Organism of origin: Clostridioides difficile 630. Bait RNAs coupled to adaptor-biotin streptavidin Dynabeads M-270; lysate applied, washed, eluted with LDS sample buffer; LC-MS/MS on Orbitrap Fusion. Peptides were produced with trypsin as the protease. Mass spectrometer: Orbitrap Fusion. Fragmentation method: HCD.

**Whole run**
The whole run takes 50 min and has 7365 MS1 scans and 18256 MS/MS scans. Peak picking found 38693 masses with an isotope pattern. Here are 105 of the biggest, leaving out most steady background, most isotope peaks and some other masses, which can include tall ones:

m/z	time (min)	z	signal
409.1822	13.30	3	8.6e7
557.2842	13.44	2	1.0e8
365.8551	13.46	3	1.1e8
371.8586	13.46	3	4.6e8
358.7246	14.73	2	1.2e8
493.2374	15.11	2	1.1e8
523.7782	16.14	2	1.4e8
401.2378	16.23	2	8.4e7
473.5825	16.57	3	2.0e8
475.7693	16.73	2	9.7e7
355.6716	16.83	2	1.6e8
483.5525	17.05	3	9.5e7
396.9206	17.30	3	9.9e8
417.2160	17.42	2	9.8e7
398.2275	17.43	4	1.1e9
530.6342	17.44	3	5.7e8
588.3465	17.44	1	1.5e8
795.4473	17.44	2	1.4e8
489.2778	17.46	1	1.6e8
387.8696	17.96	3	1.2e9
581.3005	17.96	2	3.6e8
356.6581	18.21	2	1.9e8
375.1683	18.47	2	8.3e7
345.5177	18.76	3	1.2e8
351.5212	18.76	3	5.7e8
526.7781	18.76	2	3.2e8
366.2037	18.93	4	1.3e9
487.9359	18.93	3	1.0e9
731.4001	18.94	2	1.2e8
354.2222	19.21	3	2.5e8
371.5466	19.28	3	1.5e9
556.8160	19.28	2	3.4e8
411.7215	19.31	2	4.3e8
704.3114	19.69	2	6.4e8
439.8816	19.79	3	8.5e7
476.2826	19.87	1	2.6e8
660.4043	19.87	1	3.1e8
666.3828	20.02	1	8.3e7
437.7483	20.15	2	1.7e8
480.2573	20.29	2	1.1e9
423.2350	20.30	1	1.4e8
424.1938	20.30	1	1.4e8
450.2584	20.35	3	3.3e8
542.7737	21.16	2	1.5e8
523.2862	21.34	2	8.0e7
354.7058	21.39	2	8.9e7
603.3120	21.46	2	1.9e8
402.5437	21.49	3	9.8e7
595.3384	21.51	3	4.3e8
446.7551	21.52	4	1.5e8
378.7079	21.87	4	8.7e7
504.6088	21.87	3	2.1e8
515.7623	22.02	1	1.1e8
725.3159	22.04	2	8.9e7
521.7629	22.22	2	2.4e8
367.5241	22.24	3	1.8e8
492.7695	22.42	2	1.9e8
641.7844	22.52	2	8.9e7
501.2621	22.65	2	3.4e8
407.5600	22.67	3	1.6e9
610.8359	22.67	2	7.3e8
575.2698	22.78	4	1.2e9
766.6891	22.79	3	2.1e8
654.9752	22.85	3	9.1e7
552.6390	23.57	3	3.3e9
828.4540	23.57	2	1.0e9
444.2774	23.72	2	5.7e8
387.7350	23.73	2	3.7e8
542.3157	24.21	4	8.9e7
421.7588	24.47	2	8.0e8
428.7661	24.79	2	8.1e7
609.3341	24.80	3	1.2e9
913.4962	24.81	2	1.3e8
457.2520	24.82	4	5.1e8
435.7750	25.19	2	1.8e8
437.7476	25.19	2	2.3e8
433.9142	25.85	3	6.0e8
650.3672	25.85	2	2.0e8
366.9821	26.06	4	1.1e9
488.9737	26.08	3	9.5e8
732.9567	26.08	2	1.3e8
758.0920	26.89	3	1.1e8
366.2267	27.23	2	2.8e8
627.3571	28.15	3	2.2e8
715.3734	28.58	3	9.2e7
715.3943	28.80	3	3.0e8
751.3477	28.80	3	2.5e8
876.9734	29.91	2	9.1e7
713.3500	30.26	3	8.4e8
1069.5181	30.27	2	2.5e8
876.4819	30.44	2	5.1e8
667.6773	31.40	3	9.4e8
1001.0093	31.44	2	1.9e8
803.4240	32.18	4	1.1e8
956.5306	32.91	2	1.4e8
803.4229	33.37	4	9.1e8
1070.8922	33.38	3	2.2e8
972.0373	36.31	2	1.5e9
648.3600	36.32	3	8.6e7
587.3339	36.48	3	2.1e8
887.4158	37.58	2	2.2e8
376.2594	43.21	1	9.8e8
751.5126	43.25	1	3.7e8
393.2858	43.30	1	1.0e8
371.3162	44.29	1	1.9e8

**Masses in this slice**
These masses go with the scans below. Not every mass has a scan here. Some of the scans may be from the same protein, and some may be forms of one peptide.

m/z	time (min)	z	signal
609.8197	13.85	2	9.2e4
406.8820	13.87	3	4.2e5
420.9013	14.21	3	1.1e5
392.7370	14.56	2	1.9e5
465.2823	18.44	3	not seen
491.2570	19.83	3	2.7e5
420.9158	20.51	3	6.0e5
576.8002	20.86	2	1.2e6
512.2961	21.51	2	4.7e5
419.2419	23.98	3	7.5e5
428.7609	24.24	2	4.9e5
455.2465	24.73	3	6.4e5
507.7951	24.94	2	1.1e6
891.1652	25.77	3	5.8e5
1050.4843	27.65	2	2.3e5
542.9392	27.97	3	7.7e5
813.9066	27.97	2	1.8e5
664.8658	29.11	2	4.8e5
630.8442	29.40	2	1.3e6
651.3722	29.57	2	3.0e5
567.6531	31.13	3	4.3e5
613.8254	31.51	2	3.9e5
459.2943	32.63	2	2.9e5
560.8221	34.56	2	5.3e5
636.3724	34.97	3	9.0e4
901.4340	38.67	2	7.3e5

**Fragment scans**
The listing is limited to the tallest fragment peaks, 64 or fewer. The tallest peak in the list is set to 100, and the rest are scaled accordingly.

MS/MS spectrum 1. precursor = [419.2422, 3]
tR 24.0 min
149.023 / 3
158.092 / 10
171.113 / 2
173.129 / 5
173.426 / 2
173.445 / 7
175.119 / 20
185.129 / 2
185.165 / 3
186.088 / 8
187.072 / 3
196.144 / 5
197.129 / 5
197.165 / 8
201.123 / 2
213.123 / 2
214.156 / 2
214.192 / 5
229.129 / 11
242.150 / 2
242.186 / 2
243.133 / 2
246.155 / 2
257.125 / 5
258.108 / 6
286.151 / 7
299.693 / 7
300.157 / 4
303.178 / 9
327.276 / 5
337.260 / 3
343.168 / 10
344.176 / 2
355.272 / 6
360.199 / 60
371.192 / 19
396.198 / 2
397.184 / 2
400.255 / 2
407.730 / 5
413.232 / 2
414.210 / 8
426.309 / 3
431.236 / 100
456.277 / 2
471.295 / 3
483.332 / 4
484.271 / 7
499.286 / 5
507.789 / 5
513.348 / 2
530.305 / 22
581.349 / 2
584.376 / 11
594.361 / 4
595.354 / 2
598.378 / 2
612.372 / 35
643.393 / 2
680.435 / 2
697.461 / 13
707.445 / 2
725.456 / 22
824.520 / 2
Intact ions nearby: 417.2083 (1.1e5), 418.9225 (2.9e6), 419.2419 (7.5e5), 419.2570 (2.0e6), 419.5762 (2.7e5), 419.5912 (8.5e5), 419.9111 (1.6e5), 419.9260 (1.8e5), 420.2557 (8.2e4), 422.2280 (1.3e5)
Possible identities:
#1 QISLSEPIGRR	0.90
From: Transcriptional regulator, SorC family (cggR, Q181U1)
Assignments: [(175.12, "y1"), (598.38, "y5"), (299.69, "y5++"), (407.73, "y7++"), (507.79, "y9++"), (242.15, "b2"), (158.09, "y1-NH3"), (581.35, "y5-NH3"), (214.16, "a2")]
Probable second peptide in the scan: KIIAGELVAGGAR, 3+, precursor 418.92. Ions: b2 242.19, y2 246.16, y3 303.18, b3 355.27, y4 360.20, b4 426.31, y5 431.24, b5 483.33, y6 530.31, b6 612.37, y7 643.39, b7 725.46, b8 824.52

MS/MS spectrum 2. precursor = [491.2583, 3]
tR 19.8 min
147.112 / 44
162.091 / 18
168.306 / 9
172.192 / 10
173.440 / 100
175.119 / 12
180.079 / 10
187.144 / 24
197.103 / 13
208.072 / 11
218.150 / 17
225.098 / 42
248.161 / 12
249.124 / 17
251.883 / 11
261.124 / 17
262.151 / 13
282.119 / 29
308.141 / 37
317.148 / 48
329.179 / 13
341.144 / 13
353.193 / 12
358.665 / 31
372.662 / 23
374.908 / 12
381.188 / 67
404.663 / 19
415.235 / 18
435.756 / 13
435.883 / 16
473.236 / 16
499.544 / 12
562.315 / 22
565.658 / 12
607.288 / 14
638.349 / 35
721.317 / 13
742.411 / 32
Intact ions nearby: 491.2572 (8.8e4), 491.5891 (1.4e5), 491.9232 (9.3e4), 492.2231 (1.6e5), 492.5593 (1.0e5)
Possible identities:
#1 SHGVPENIYKEAK	0.99
From: 4-hydroxy-3-methylbut-2-enyl diphosphate reductase (ispH, Q187C6)
Assignments: [(147.11, "y1"), (218.15, "y2"), (638.35, "y5"), (225.10, "b2"), (282.12, "b3"), (381.19, "b4"), (607.29, "b6"), (329.18, "y3-H2O"), (197.10, "a2"), (353.19, "a4"), (341.14, "int(PEN)")]

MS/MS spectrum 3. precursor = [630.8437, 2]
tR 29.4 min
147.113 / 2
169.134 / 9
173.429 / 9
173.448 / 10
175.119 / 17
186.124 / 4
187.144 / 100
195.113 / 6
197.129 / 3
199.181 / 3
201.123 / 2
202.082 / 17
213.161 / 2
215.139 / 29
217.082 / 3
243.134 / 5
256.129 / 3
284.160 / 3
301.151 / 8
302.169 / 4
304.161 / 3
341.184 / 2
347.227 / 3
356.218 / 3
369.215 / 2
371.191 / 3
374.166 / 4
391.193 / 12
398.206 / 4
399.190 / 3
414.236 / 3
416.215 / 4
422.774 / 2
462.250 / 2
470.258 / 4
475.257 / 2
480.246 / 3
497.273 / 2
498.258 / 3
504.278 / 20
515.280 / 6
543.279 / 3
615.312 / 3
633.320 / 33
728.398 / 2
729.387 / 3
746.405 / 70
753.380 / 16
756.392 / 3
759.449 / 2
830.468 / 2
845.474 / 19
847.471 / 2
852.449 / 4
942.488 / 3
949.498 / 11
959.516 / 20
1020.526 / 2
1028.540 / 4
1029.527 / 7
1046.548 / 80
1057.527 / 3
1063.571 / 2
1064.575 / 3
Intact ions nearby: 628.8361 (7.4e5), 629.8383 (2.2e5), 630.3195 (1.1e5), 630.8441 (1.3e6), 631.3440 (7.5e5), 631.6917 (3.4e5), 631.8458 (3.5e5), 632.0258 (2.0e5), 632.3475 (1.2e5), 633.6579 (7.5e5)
Possible identities:
#1 TLSNVLEISER	0.99
From: Transcriptional regulator, SorC family (cggR, Q181U1)
Assignments: [(175.12, "y1"), (304.16, "y2"), (391.19, "y3"), (504.28, "y4"), (633.32, "y5"), (746.41, "y6"), (845.47, "y7"), (959.52, "y8"), (1046.55, "y9"), (215.14, "b2"), (302.17, "b3"), (416.22, "b4"), (515.28, "b5"), (374.17, "y3-NH3"), (615.31, "y5-H2O"), (728.40, "y6-H2O"), (414.24, "y7-H2O++"), (942.49, "y8-NH3"), (1028.54, "y9-H2O"), (1029.53, "y9-NH3"), (197.13, "b2-H2O"), (284.16, "b3-H2O"), (398.21, "b4-H2O"), (399.19, "b4-NH3"), (497.27, "b5-H2O"), (498.26, "b5-NH3"), (187.14, "a2"), (201.12, "int(LS)"), (202.08, "int(SN)"), (213.16, "int(VL)"), (217.08, "int(SE)"), (243.13, "int(LE)"), (301.15, "int(SNV)"), (356.22, "int(LEI)")]

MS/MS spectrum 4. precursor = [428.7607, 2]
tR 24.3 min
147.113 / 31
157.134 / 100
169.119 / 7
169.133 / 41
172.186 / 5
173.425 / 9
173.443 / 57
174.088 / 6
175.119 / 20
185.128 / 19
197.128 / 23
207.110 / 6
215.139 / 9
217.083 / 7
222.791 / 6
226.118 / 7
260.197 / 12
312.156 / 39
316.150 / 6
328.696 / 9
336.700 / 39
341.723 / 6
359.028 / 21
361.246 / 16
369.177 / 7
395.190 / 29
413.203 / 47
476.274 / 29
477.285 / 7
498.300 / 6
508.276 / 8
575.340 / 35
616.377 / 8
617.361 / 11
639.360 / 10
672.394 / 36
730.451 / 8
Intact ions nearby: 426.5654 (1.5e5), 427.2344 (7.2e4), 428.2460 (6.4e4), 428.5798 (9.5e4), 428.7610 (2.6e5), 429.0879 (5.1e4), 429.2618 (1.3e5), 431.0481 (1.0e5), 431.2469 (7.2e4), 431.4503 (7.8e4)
Possible identities:
#1 AIPVDTIK	0.99
From: Ribosome biogenesis GTPase A (CD630_12580, Q18BC0)
Assignments: [(147.11, "y1"), (260.20, "y2"), (361.25, "y3"), (476.27, "y4"), (575.34, "y5"), (672.39, "y6"), (336.70, "y6++"), (185.13, "b2"), (157.13, "a2"), (169.13, "int(PV-CO)"), (197.13, "int(PV)"), (215.14, "int(TI)"), (217.08, "int(DT)"), (312.16, "int(PVD)"), (316.15, "int(VDT)"), (413.20, "int(PVDT)")]

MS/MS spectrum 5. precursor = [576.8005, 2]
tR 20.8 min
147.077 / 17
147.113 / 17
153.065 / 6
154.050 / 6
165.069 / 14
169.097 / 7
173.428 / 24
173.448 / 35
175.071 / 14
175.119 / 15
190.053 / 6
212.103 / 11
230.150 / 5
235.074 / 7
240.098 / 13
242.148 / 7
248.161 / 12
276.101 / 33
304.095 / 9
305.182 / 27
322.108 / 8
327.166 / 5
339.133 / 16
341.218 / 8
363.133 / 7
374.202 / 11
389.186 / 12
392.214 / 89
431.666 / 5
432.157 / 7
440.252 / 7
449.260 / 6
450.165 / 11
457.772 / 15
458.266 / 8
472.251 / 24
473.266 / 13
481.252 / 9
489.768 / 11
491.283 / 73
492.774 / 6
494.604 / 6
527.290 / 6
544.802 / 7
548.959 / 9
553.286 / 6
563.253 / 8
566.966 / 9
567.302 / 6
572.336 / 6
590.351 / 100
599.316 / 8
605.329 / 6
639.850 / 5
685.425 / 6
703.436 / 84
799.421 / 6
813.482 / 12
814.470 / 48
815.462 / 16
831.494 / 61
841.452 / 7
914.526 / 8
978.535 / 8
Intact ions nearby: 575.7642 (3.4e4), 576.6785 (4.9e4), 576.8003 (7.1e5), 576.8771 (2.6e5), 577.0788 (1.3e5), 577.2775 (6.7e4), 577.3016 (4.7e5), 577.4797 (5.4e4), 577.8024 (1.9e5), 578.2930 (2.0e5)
Possible identities:
#1 SSM(ox)QLVVSGTK	0.75
Assignments: [(147.11, "y1"), (248.16, "y2"), (305.18, "y3"), (392.21, "y4"), (491.28, "y5"), (590.35, "y6"), (703.44, "y7"), (831.49, "y8"), (978.54, "y9"), (489.77, "y9++"), (175.07, "b2"), (322.11, "b3"), (450.17, "b4"), (563.25, "b5"), (230.15, "y2-H2O"), (374.20, "y4-H2O"), (572.34, "y6-H2O"), (685.43, "y7-H2O"), (813.48, "y8-H2O"), (814.47, "y8-NH3"), (914.53, "y9-CH4SO"), (457.77, "y9-CH4SO++"), (481.25, "y9-NH3++"), (304.10, "b3-H2O"), (432.16, "b4-H2O"), (147.08, "a2"), (544.80, "prec-CH4SO++"), (235.07, "int(SM(ox))"), (242.15, "int(QL)"), (276.10, "int(M(ox)Q)"), (341.22, "int(QLV)"), (363.13, "int(SM(ox)Q)"), (389.19, "int(M(ox)QL)")]

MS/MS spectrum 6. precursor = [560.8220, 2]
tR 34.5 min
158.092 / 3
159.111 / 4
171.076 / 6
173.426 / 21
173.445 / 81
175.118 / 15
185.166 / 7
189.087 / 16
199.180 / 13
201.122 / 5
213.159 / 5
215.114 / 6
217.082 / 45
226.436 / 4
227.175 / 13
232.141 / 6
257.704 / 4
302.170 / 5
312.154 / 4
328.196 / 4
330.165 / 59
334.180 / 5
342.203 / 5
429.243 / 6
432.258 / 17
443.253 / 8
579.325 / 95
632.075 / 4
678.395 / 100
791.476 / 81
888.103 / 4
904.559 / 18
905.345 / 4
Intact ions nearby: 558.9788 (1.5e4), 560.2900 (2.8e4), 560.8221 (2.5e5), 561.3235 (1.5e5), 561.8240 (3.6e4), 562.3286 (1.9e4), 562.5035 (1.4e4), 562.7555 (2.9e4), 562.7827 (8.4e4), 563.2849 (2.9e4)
Possible identities:
#1 TDILVFSIGR	0.99
From: Transcriptional regulator, SorC family (cggR, Q181U1)
Assignments: [(175.12, "y1"), (232.14, "y2"), (432.26, "y4"), (579.33, "y5"), (678.40, "y6"), (791.48, "y7"), (904.56, "y8"), (217.08, "b2"), (330.17, "b3"), (443.25, "b4"), (158.09, "y1-NH3"), (215.11, "y2-NH3"), (328.20, "y3-NH3"), (312.15, "b3-H2O"), (189.09, "a2"), (302.17, "a3"), (185.17, "int(LV-CO)"), (199.18, "int(IL-CO)"), (201.12, "int(SI)"), (213.16, "int(LV)"), (227.18, "int(IL)"), (342.20, "int(DIL)")]

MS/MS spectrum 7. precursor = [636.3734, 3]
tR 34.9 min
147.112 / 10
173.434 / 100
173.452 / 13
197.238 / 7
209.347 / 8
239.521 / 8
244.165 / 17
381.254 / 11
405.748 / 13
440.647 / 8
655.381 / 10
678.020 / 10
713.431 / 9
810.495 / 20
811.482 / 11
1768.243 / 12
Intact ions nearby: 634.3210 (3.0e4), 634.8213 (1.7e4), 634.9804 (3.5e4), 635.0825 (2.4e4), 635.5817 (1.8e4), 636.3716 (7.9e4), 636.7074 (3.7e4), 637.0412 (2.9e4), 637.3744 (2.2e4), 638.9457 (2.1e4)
Possible identities:
#1 LKGNLELLDTPGILWPK	0.90
From: Ribosome biogenesis GTPase A (CD630_12580, Q18BC0)
Assignments: [(147.11, "y1"), (244.17, "y2"), (713.43, "y6"), (810.50, "y7"), (405.75, "y7++"), (655.38, "b6")]

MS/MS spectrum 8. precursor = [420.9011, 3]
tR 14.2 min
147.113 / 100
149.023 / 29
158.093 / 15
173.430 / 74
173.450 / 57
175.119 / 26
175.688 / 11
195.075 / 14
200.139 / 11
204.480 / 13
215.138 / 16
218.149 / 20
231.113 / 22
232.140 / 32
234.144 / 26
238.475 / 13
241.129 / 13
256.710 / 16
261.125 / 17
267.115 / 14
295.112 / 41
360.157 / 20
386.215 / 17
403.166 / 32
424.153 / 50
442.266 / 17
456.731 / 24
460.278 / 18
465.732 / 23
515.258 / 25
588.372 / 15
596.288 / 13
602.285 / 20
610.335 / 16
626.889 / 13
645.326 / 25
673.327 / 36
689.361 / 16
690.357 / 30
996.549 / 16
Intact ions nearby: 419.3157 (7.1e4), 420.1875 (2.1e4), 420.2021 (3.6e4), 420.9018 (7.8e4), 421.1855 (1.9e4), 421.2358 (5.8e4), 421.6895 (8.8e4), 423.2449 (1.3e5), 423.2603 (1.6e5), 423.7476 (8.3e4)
Possible identities:
#1 TRQESAKELAK	0.99
From: 4-hydroxy-3-methylbut-2-enyl diphosphate reductase (ispH, Q187C6)
Assignments: [(147.11, "y1"), (218.15, "y2"), (460.28, "y4"), (588.37, "y5"), (386.22, "b3"), (515.26, "b4"), (602.29, "b5"), (673.33, "b6"), (465.73, "b8++"), (200.14, "y2-H2O"), (442.27, "y4-H2O"), (241.13, "b2-NH3"), (456.73, "b8-H2O++")]

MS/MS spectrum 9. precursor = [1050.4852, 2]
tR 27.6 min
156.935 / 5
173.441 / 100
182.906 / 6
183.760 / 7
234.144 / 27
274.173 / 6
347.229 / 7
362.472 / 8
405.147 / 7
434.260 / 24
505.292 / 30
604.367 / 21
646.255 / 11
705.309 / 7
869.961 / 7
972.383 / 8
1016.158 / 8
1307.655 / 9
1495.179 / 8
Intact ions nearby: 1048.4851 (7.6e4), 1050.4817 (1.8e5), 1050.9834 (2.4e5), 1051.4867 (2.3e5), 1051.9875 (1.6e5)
Possible identities:
#1 GSM(ox)GTDVEM(ox)QSNNIVASISK	0.90
From: Transcriptional regulator, SorC family (cggR, Q181U1)
Assignments: [(234.14, "y2"), (347.23, "y3"), (434.26, "y4"), (505.29, "y5"), (604.37, "y6"), (1307.66, "y12"), (646.26, "b7-H2O")]

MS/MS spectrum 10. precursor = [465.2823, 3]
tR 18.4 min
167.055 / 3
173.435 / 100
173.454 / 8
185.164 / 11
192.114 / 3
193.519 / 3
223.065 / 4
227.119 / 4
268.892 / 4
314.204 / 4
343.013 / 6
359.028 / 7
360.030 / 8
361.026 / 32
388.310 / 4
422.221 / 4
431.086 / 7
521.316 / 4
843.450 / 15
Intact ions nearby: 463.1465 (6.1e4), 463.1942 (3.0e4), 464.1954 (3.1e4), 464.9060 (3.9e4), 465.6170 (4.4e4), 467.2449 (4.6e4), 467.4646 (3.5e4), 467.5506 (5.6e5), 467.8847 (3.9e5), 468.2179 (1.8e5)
Possible identities: not identified

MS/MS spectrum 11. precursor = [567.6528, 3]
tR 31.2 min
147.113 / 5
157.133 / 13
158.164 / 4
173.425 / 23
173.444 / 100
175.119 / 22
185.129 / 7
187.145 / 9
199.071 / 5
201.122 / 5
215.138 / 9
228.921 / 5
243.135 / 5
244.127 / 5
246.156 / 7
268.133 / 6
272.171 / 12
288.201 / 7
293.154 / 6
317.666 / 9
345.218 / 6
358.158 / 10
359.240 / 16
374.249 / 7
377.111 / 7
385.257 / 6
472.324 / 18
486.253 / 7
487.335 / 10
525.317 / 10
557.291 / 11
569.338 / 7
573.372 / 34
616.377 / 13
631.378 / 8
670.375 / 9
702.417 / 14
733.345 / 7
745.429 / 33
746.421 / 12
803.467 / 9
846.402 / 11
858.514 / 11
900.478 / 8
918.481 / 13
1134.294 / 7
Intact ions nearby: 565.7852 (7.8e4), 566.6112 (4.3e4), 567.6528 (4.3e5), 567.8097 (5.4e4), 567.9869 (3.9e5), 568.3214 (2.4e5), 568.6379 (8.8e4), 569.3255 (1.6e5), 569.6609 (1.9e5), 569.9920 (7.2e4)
Possible identities:
#1 AIKDEILDTETLALR	0.99
From: Ribosome biogenesis GTPase A (CD630_12580, Q18BC0)
Assignments: [(175.12, "y1"), (288.20, "y2"), (359.24, "y3"), (472.32, "y4"), (573.37, "y5"), (702.42, "y6"), (803.47, "y7"), (918.48, "y8"), (185.13, "b2"), (557.29, "b5"), (670.38, "b6"), (900.48, "y8-H2O"), (157.13, "a2"), (358.16, "int(DEI)"), (486.25, "int(IKDE)")]

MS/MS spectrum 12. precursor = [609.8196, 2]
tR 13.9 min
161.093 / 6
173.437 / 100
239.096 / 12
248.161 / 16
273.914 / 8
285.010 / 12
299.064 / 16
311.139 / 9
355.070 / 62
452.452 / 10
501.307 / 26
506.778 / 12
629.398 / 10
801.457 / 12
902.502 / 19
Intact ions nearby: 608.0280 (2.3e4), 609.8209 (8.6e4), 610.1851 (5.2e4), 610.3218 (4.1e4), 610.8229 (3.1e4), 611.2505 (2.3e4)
Possible identities:
#1 STQTGDKPGVTK	0.90
From: Ribosome biogenesis GTPase A (CD630_12580, Q18BC0)
Assignments: [(248.16, "y2"), (501.31, "y5"), (629.40, "y6"), (801.46, "y8"), (902.50, "y9"), (506.78, "y10-H2O++"), (161.09, "a2")]

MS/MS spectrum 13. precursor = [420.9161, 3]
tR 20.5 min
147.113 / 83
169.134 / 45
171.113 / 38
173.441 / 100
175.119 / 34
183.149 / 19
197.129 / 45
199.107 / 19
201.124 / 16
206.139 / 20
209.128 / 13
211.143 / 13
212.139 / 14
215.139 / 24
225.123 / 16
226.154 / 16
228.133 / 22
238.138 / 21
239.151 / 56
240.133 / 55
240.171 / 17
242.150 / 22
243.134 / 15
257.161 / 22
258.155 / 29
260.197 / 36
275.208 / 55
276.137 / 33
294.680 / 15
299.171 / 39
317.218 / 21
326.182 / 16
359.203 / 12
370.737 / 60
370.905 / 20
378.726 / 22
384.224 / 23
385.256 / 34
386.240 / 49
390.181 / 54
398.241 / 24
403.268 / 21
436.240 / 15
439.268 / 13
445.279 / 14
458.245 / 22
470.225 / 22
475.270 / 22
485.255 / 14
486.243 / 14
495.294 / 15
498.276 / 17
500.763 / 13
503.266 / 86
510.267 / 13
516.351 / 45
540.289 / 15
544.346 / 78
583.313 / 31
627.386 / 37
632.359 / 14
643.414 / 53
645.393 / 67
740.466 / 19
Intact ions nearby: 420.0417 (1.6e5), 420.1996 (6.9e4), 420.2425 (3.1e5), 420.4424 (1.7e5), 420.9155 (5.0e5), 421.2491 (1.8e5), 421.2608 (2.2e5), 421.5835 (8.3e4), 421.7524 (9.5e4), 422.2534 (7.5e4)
Possible identities:
#1 M(ox)KNLLEIQKK	0.99
From: Transcriptional regulator, SorC family (cggR, Q181U1)
Assignments: [(147.11, "y1"), (275.21, "y2"), (403.27, "y3"), (516.35, "y4"), (645.39, "y5"), (276.14, "b2"), (390.18, "b3"), (503.27, "b4"), (385.26, "y3-H2O"), (386.24, "y3-NH3"), (627.39, "y5-H2O"), (740.47, "y6-H2O"), (370.74, "y6-H2O++"), (212.14, "b2-CH4SO"), (326.18, "b3-CH4SO"), (439.27, "b4-CH4SO"), (485.26, "b4-H2O"), (486.24, "b4-NH3"), (243.13, "b4-H2O++"), (475.27, "a4")]

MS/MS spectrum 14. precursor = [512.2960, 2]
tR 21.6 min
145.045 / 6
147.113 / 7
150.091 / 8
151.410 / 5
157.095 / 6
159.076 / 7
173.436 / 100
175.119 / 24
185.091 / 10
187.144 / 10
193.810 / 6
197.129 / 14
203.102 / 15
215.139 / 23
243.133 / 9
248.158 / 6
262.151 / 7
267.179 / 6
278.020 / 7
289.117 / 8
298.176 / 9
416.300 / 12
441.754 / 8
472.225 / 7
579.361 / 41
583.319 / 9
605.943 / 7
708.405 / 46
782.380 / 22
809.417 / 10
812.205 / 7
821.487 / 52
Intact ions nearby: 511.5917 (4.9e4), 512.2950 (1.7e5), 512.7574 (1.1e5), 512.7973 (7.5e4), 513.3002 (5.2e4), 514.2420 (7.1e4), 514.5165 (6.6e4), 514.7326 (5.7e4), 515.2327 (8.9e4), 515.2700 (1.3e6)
Possible identities:
#1 TTLEYIKR	0.99
From: Transcriptional regulator, SorC family (cggR, Q181U1)
Assignments: [(175.12, "y1"), (416.30, "y3"), (579.36, "y4"), (708.41, "y5"), (821.49, "y6"), (203.10, "b2"), (185.09, "b2-H2O"), (298.18, "b3-H2O"), (187.14, "int(TL-CO)"), (197.13, "int(TL-H2O)"), (215.14, "int(TL)"), (243.13, "int(LE)")]

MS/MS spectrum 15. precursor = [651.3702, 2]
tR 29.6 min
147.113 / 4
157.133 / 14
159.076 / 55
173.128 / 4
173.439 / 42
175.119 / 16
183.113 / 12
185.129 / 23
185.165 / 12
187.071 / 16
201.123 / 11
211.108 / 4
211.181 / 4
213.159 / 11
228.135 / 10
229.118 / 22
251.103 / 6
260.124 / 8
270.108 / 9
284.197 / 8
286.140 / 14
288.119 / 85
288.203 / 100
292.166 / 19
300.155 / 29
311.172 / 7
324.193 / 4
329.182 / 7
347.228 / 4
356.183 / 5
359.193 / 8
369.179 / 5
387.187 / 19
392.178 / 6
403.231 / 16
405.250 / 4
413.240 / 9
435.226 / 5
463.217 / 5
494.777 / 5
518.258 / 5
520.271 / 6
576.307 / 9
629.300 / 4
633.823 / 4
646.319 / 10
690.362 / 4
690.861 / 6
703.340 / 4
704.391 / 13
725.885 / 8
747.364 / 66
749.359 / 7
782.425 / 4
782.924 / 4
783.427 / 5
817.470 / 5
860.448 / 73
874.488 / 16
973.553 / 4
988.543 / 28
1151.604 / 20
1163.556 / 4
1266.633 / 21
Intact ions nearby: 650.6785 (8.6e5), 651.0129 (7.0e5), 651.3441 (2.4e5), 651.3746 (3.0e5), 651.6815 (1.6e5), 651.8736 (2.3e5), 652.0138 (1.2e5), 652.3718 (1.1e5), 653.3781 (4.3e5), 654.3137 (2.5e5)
Possible identities:
#1 LNTVGIDLETVK	0.90
From: Transcriptional regulator, SorC family (cggR, Q181U1)
Assignments: [(147.11, "y1"), (347.23, "y3"), (704.39, "y6"), (817.47, "y7"), (874.49, "y8"), (973.55, "y9"), (228.14, "b2"), (329.18, "b3"), (211.11, "b2-NH3"), (311.17, "b3-H2O")]
Probable second peptide in the scan: TGEVIALDYKITQDDIR, 3+, precursor 650.68. Ions: b2 159.08, y1 175.12, b3 288.12, y2 288.20, b4 387.19, y3 403.23, y4 518.26, y5 646.32, y6 747.36, y7 860.45, y8 988.54, y9 1151.60, y10 1266.63

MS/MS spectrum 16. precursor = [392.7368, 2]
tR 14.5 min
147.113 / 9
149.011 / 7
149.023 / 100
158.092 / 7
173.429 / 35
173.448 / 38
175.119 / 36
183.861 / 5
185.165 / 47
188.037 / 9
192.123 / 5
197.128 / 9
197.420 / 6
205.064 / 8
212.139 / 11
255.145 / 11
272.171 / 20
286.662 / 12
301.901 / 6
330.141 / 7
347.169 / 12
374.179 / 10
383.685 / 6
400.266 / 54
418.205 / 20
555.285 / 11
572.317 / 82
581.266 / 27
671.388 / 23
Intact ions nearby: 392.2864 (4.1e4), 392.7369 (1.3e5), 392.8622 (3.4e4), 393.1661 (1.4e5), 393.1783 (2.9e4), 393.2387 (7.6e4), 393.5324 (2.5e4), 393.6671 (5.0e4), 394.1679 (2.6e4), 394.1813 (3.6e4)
Possible identities:
#1 LVGDKPR	0.99
From: Ribosome biogenesis GTPase A (CD630_12580, Q18BC0)
Assignments: [(175.12, "y1"), (272.17, "y2"), (400.27, "y3"), (572.32, "y5"), (286.66, "y5++"), (671.39, "y6"), (158.09, "y1-NH3"), (255.15, "y2-NH3"), (555.29, "y5-NH3"), (185.17, "a2")]

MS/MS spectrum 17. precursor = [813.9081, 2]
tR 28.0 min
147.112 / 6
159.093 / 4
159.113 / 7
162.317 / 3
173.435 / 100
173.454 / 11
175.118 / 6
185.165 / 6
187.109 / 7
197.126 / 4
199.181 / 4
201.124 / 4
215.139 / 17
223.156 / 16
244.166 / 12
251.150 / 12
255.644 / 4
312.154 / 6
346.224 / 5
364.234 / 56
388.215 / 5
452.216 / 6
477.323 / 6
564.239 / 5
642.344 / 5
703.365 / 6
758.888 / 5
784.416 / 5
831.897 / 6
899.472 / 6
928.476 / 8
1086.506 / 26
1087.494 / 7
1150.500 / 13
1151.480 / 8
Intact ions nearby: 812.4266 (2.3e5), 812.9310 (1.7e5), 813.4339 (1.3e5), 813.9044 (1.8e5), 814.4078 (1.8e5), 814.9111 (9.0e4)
Possible identities:
#1 LLHIPDELDESAM(ox)K	0.90
From: Transcriptional regulator, SorC family (cggR, Q181U1)
Assignments: [(147.11, "y1"), (452.22, "y4"), (1150.50, "y10"), (364.23, "b3"), (477.32, "b4"), (564.24, "y5-NH3"), (346.22, "b3-H2O"), (199.18, "a2")]

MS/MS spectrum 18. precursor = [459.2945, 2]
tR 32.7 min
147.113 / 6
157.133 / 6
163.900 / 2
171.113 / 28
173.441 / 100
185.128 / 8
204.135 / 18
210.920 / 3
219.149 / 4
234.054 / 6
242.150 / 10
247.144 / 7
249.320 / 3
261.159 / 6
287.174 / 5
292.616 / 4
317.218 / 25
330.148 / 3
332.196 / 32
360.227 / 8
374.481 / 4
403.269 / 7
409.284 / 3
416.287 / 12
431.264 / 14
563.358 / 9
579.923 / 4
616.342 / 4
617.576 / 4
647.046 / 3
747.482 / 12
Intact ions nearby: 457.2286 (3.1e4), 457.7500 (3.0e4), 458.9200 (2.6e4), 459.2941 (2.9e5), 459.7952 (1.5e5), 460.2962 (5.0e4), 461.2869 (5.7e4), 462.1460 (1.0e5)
Possible identities:
#1 AVALFVIGK	0.99
From: M18 family aminopeptidase (CD630_10720, Q18AS5)
Assignments: [(147.11, "y1"), (204.14, "y2"), (317.22, "y3"), (416.29, "y4"), (563.36, "y5"), (747.48, "y7"), (171.11, "b2"), (242.15, "b3"), (332.20, "int(ALF)"), (360.23, "int(LFV)"), (431.26, "int(VALF)")]

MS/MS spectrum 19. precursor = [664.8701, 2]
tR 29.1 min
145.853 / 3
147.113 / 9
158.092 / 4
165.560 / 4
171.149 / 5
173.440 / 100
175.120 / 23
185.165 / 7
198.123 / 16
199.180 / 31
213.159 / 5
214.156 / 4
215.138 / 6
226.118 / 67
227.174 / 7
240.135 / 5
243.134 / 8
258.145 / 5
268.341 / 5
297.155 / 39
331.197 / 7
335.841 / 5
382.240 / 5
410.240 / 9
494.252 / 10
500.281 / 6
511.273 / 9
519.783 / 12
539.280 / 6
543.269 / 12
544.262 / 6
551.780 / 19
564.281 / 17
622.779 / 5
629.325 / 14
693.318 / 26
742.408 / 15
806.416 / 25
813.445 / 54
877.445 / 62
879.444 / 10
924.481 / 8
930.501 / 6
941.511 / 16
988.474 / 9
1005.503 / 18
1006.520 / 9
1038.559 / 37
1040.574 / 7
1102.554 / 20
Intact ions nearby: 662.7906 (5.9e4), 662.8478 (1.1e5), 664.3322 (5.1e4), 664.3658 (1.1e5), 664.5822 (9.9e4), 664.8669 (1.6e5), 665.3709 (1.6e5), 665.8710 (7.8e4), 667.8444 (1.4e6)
Possible identities:
#1 LIPQAIELM(ox)ER	0.90
From: Transcriptional regulator, SorC family (cggR, Q181U1)
Assignments: [(175.12, "y1"), (564.28, "y4"), (693.32, "y5"), (806.42, "y6"), (877.45, "y7"), (1005.50, "y8"), (1102.55, "y9"), (551.78, "y9++"), (227.17, "b2"), (158.09, "y1-NH3"), (500.28, "y4-CH4SO"), (629.33, "y5-CH4SO"), (742.41, "y6-CH4SO"), (813.45, "y7-CH4SO"), (941.51, "y8-CH4SO"), (988.47, "y8-NH3"), (494.25, "y8-H2O++"), (1038.56, "y9-CH4SO"), (519.78, "y9-CH4SO++"), (543.27, "y9-NH3++"), (199.18, "a2"), (297.16, "int(PQA)"), (410.24, "int(IPQA)"), (539.28, "int(PQAIE)")]

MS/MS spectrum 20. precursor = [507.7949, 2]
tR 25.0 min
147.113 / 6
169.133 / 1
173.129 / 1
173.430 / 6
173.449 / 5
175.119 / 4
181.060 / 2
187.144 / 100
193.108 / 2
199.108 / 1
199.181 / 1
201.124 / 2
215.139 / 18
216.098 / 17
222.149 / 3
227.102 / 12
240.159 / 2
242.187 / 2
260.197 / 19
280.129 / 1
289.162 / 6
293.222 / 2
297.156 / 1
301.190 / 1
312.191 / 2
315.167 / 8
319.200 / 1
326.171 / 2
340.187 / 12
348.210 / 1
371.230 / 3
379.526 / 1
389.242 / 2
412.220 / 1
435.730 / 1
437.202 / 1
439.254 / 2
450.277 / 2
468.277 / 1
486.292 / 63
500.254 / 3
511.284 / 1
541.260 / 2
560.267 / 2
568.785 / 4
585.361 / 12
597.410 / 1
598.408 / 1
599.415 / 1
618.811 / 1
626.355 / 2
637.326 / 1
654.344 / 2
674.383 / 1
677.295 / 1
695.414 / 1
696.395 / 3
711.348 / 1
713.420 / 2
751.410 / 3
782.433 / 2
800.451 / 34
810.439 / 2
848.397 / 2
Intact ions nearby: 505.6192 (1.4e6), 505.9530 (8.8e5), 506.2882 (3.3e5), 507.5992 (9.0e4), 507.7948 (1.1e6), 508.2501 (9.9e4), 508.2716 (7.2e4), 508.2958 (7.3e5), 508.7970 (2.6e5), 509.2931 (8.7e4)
Possible identities:
#1 TLSQVPEIK	0.99
From: Transcriptional regulator, SorC family (cggR, Q181U1)
Assignments: [(147.11, "y1"), (260.20, "y2"), (389.24, "y3"), (486.29, "y4"), (585.36, "y5"), (713.42, "y6"), (800.45, "y7"), (215.14, "b2"), (626.36, "b6"), (242.19, "y2-H2O"), (371.23, "y3-H2O"), (695.41, "y6-H2O"), (696.40, "y6-NH3"), (348.21, "y6-H2O++"), (412.22, "b4-H2O"), (511.28, "b5-H2O"), (187.14, "a2"), (173.13, "int(LS-CO)"), (199.11, "int(PE-CO)"), (201.12, "int(LS)"), (216.10, "int(SQ)"), (227.10, "int(PE)"), (297.16, "int(SQV-H2O)"), (315.17, "int(SQV)"), (326.17, "int(VPE)"), (340.19, "int(PEI)"), (439.25, "int(VPEI)")]

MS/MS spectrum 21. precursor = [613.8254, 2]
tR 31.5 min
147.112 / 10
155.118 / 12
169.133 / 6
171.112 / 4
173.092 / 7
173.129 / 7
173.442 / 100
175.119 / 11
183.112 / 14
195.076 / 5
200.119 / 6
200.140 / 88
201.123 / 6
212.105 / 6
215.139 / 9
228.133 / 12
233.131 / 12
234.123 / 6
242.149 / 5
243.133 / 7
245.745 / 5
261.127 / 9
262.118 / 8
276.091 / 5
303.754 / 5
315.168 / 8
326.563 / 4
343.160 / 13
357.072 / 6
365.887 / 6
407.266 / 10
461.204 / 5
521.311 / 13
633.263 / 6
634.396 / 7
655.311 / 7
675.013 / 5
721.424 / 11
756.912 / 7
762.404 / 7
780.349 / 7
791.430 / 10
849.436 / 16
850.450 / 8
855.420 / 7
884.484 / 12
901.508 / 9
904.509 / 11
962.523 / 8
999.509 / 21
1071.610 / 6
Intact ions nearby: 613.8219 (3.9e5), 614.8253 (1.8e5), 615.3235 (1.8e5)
Possible identities:
#1 NIDYSINFIK	0.99
From: CRISPR-associated protein, CXXC-CXXC (CD630_29810, Q184H0)
Assignments: [(147.11, "y1"), (407.27, "y3"), (521.31, "y4"), (634.40, "y5"), (721.42, "y6"), (884.48, "y7"), (999.51, "y8"), (228.13, "b2"), (343.16, "b3"), (200.14, "a2"), (315.17, "a3")]

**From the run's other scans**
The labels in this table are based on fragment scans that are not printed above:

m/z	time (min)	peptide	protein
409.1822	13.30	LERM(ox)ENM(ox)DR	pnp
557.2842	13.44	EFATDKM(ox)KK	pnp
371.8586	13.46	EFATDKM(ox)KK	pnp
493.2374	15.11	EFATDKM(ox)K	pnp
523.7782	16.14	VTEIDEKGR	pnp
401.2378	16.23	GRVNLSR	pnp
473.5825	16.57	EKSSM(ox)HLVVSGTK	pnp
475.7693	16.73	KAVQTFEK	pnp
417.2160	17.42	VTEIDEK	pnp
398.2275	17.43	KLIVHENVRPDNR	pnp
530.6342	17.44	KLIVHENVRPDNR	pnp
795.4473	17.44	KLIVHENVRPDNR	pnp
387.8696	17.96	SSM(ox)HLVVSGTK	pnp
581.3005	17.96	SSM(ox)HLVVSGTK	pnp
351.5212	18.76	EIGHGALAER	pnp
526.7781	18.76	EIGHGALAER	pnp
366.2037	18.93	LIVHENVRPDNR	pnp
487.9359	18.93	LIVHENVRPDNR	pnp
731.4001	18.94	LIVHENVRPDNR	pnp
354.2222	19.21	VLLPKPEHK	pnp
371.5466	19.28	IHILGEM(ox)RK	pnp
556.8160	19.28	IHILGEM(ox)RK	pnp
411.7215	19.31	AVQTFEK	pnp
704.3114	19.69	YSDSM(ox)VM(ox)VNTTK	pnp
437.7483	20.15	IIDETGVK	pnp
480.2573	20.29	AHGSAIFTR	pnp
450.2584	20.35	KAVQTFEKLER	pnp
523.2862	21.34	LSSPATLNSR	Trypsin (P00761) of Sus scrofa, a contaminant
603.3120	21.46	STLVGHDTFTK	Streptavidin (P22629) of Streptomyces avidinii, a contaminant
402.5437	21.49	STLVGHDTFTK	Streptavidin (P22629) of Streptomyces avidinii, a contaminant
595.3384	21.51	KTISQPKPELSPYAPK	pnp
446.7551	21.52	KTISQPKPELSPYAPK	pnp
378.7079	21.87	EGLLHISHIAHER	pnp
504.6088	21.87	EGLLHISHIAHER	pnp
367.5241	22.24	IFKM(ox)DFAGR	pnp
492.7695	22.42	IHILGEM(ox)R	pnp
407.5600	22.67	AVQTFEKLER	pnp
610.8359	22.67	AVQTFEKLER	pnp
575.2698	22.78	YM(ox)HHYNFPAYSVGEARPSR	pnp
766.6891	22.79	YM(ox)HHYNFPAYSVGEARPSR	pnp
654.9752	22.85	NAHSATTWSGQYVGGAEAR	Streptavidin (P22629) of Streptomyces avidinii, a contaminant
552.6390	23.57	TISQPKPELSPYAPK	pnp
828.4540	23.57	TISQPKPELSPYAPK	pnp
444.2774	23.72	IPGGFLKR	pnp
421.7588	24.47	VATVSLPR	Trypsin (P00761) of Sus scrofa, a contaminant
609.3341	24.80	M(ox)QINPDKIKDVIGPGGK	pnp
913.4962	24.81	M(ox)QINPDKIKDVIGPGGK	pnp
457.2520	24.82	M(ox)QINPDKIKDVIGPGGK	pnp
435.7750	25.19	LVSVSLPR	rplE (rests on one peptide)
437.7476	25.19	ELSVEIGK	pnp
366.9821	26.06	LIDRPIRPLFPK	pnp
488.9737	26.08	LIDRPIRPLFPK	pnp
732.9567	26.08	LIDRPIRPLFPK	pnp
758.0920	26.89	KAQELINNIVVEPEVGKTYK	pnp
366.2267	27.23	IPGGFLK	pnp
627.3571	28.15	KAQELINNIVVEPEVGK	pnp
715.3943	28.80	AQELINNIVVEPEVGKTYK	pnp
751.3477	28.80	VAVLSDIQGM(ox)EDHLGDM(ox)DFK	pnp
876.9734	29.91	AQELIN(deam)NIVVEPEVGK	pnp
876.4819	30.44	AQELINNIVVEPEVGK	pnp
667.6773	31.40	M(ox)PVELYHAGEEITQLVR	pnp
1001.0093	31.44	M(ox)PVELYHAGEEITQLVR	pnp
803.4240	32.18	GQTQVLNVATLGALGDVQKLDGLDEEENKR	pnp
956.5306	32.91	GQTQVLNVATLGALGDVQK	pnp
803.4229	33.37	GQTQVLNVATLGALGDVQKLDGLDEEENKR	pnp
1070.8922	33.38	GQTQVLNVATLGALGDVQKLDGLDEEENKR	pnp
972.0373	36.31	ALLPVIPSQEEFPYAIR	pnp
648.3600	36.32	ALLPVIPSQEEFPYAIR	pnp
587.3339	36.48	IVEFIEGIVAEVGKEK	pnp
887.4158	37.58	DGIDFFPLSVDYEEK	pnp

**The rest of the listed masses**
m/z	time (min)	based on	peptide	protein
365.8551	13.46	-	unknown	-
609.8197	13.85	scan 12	STQTGDKPGVTK	Ribosome biogenesis GTPase A (Q18BC0)
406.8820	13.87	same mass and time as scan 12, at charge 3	STQTGDKPGVTK	Ribosome biogenesis GTPase A (Q18BC0)
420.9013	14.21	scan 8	TRQESAKELAK	ispH
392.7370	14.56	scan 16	LVGDKPR	Ribosome biogenesis GTPase A (Q18BC0)
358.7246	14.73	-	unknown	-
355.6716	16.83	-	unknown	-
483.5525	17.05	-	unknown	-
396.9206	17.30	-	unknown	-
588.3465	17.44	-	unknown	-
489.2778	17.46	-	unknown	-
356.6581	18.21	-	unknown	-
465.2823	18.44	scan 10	unknown	-
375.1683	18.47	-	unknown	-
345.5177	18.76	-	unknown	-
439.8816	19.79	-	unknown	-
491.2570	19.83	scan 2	SHGVPENIYKEAK	ispH
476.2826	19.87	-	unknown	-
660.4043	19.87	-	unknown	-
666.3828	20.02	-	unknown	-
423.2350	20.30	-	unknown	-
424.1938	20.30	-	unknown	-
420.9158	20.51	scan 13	M(ox)KNLLEIQKK	cggR
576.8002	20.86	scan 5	SSM(ox)QLVVSGTK (uncertain)	-
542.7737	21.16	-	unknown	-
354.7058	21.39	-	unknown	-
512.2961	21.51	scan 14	TTLEYIKR	cggR
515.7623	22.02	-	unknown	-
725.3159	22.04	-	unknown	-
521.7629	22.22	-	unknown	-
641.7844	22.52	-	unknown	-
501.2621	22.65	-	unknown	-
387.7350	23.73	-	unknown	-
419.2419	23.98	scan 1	QISLSEPIGRR	cggR
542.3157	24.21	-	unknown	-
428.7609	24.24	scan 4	AIPVDTIK	Ribosome biogenesis GTPase A (Q18BC0)
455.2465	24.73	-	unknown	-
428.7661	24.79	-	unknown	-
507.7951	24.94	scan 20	TLSQVPEIK	cggR
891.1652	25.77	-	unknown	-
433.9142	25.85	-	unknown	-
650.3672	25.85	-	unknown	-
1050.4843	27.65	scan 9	GSM(ox)GTDVEM(ox)QSNNIVASISK	cggR
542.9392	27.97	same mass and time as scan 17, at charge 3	LLHIPDELDESAM(ox)K	cggR
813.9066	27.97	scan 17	LLHIPDELDESAM(ox)K	cggR
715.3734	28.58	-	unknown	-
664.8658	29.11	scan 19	LIPQAIELM(ox)ER	cggR
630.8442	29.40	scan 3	TLSNVLEISER	cggR
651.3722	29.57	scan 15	LNTVGIDLETVK	cggR
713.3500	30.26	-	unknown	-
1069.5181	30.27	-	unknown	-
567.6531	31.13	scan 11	AIKDEILDTETLALR	Ribosome biogenesis GTPase A (Q18BC0)
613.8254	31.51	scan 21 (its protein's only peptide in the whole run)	NIDYSINFIK	CRISPR-associated protein, CXXC-CXXC (Q184H0) (rests on one peptide)
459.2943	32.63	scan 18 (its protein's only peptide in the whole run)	AVALFVIGK	M18 family aminopeptidase (Q18AS5) (rests on one peptide)
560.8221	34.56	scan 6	TDILVFSIGR	cggR
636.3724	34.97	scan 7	LKGNLELLDTPGILWPK	Ribosome biogenesis GTPase A (Q18BC0)
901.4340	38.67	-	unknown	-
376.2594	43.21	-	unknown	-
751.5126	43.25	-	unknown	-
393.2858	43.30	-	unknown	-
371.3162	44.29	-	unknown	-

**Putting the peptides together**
- Scans 1, 3, 6, 9, 13, 14, 15, 17, 19 and 20: 10 peptides of Transcriptional regulator, SorC family (cggR, Q181U1). These scans cover residues 1-21, 28-49, 176-195, 203-243 and 285-296 of its 340 residues.
- Scans 2 and 8: 2 peptides of 4-hydroxy-3-methylbut-2-enyl diphosphate reductase (ispH, Q187C6). These scans cover residues 73-85 and 197-207 of its 279 residues.
- Scans 4, 7, 11, 12 and 16: 5 peptides of Ribosome biogenesis GTPase A (CD630_12580, Q18BC0). These scans cover residues 51-57, 86-93, 149-160, 167-183 and 198-212 of its 289 residues.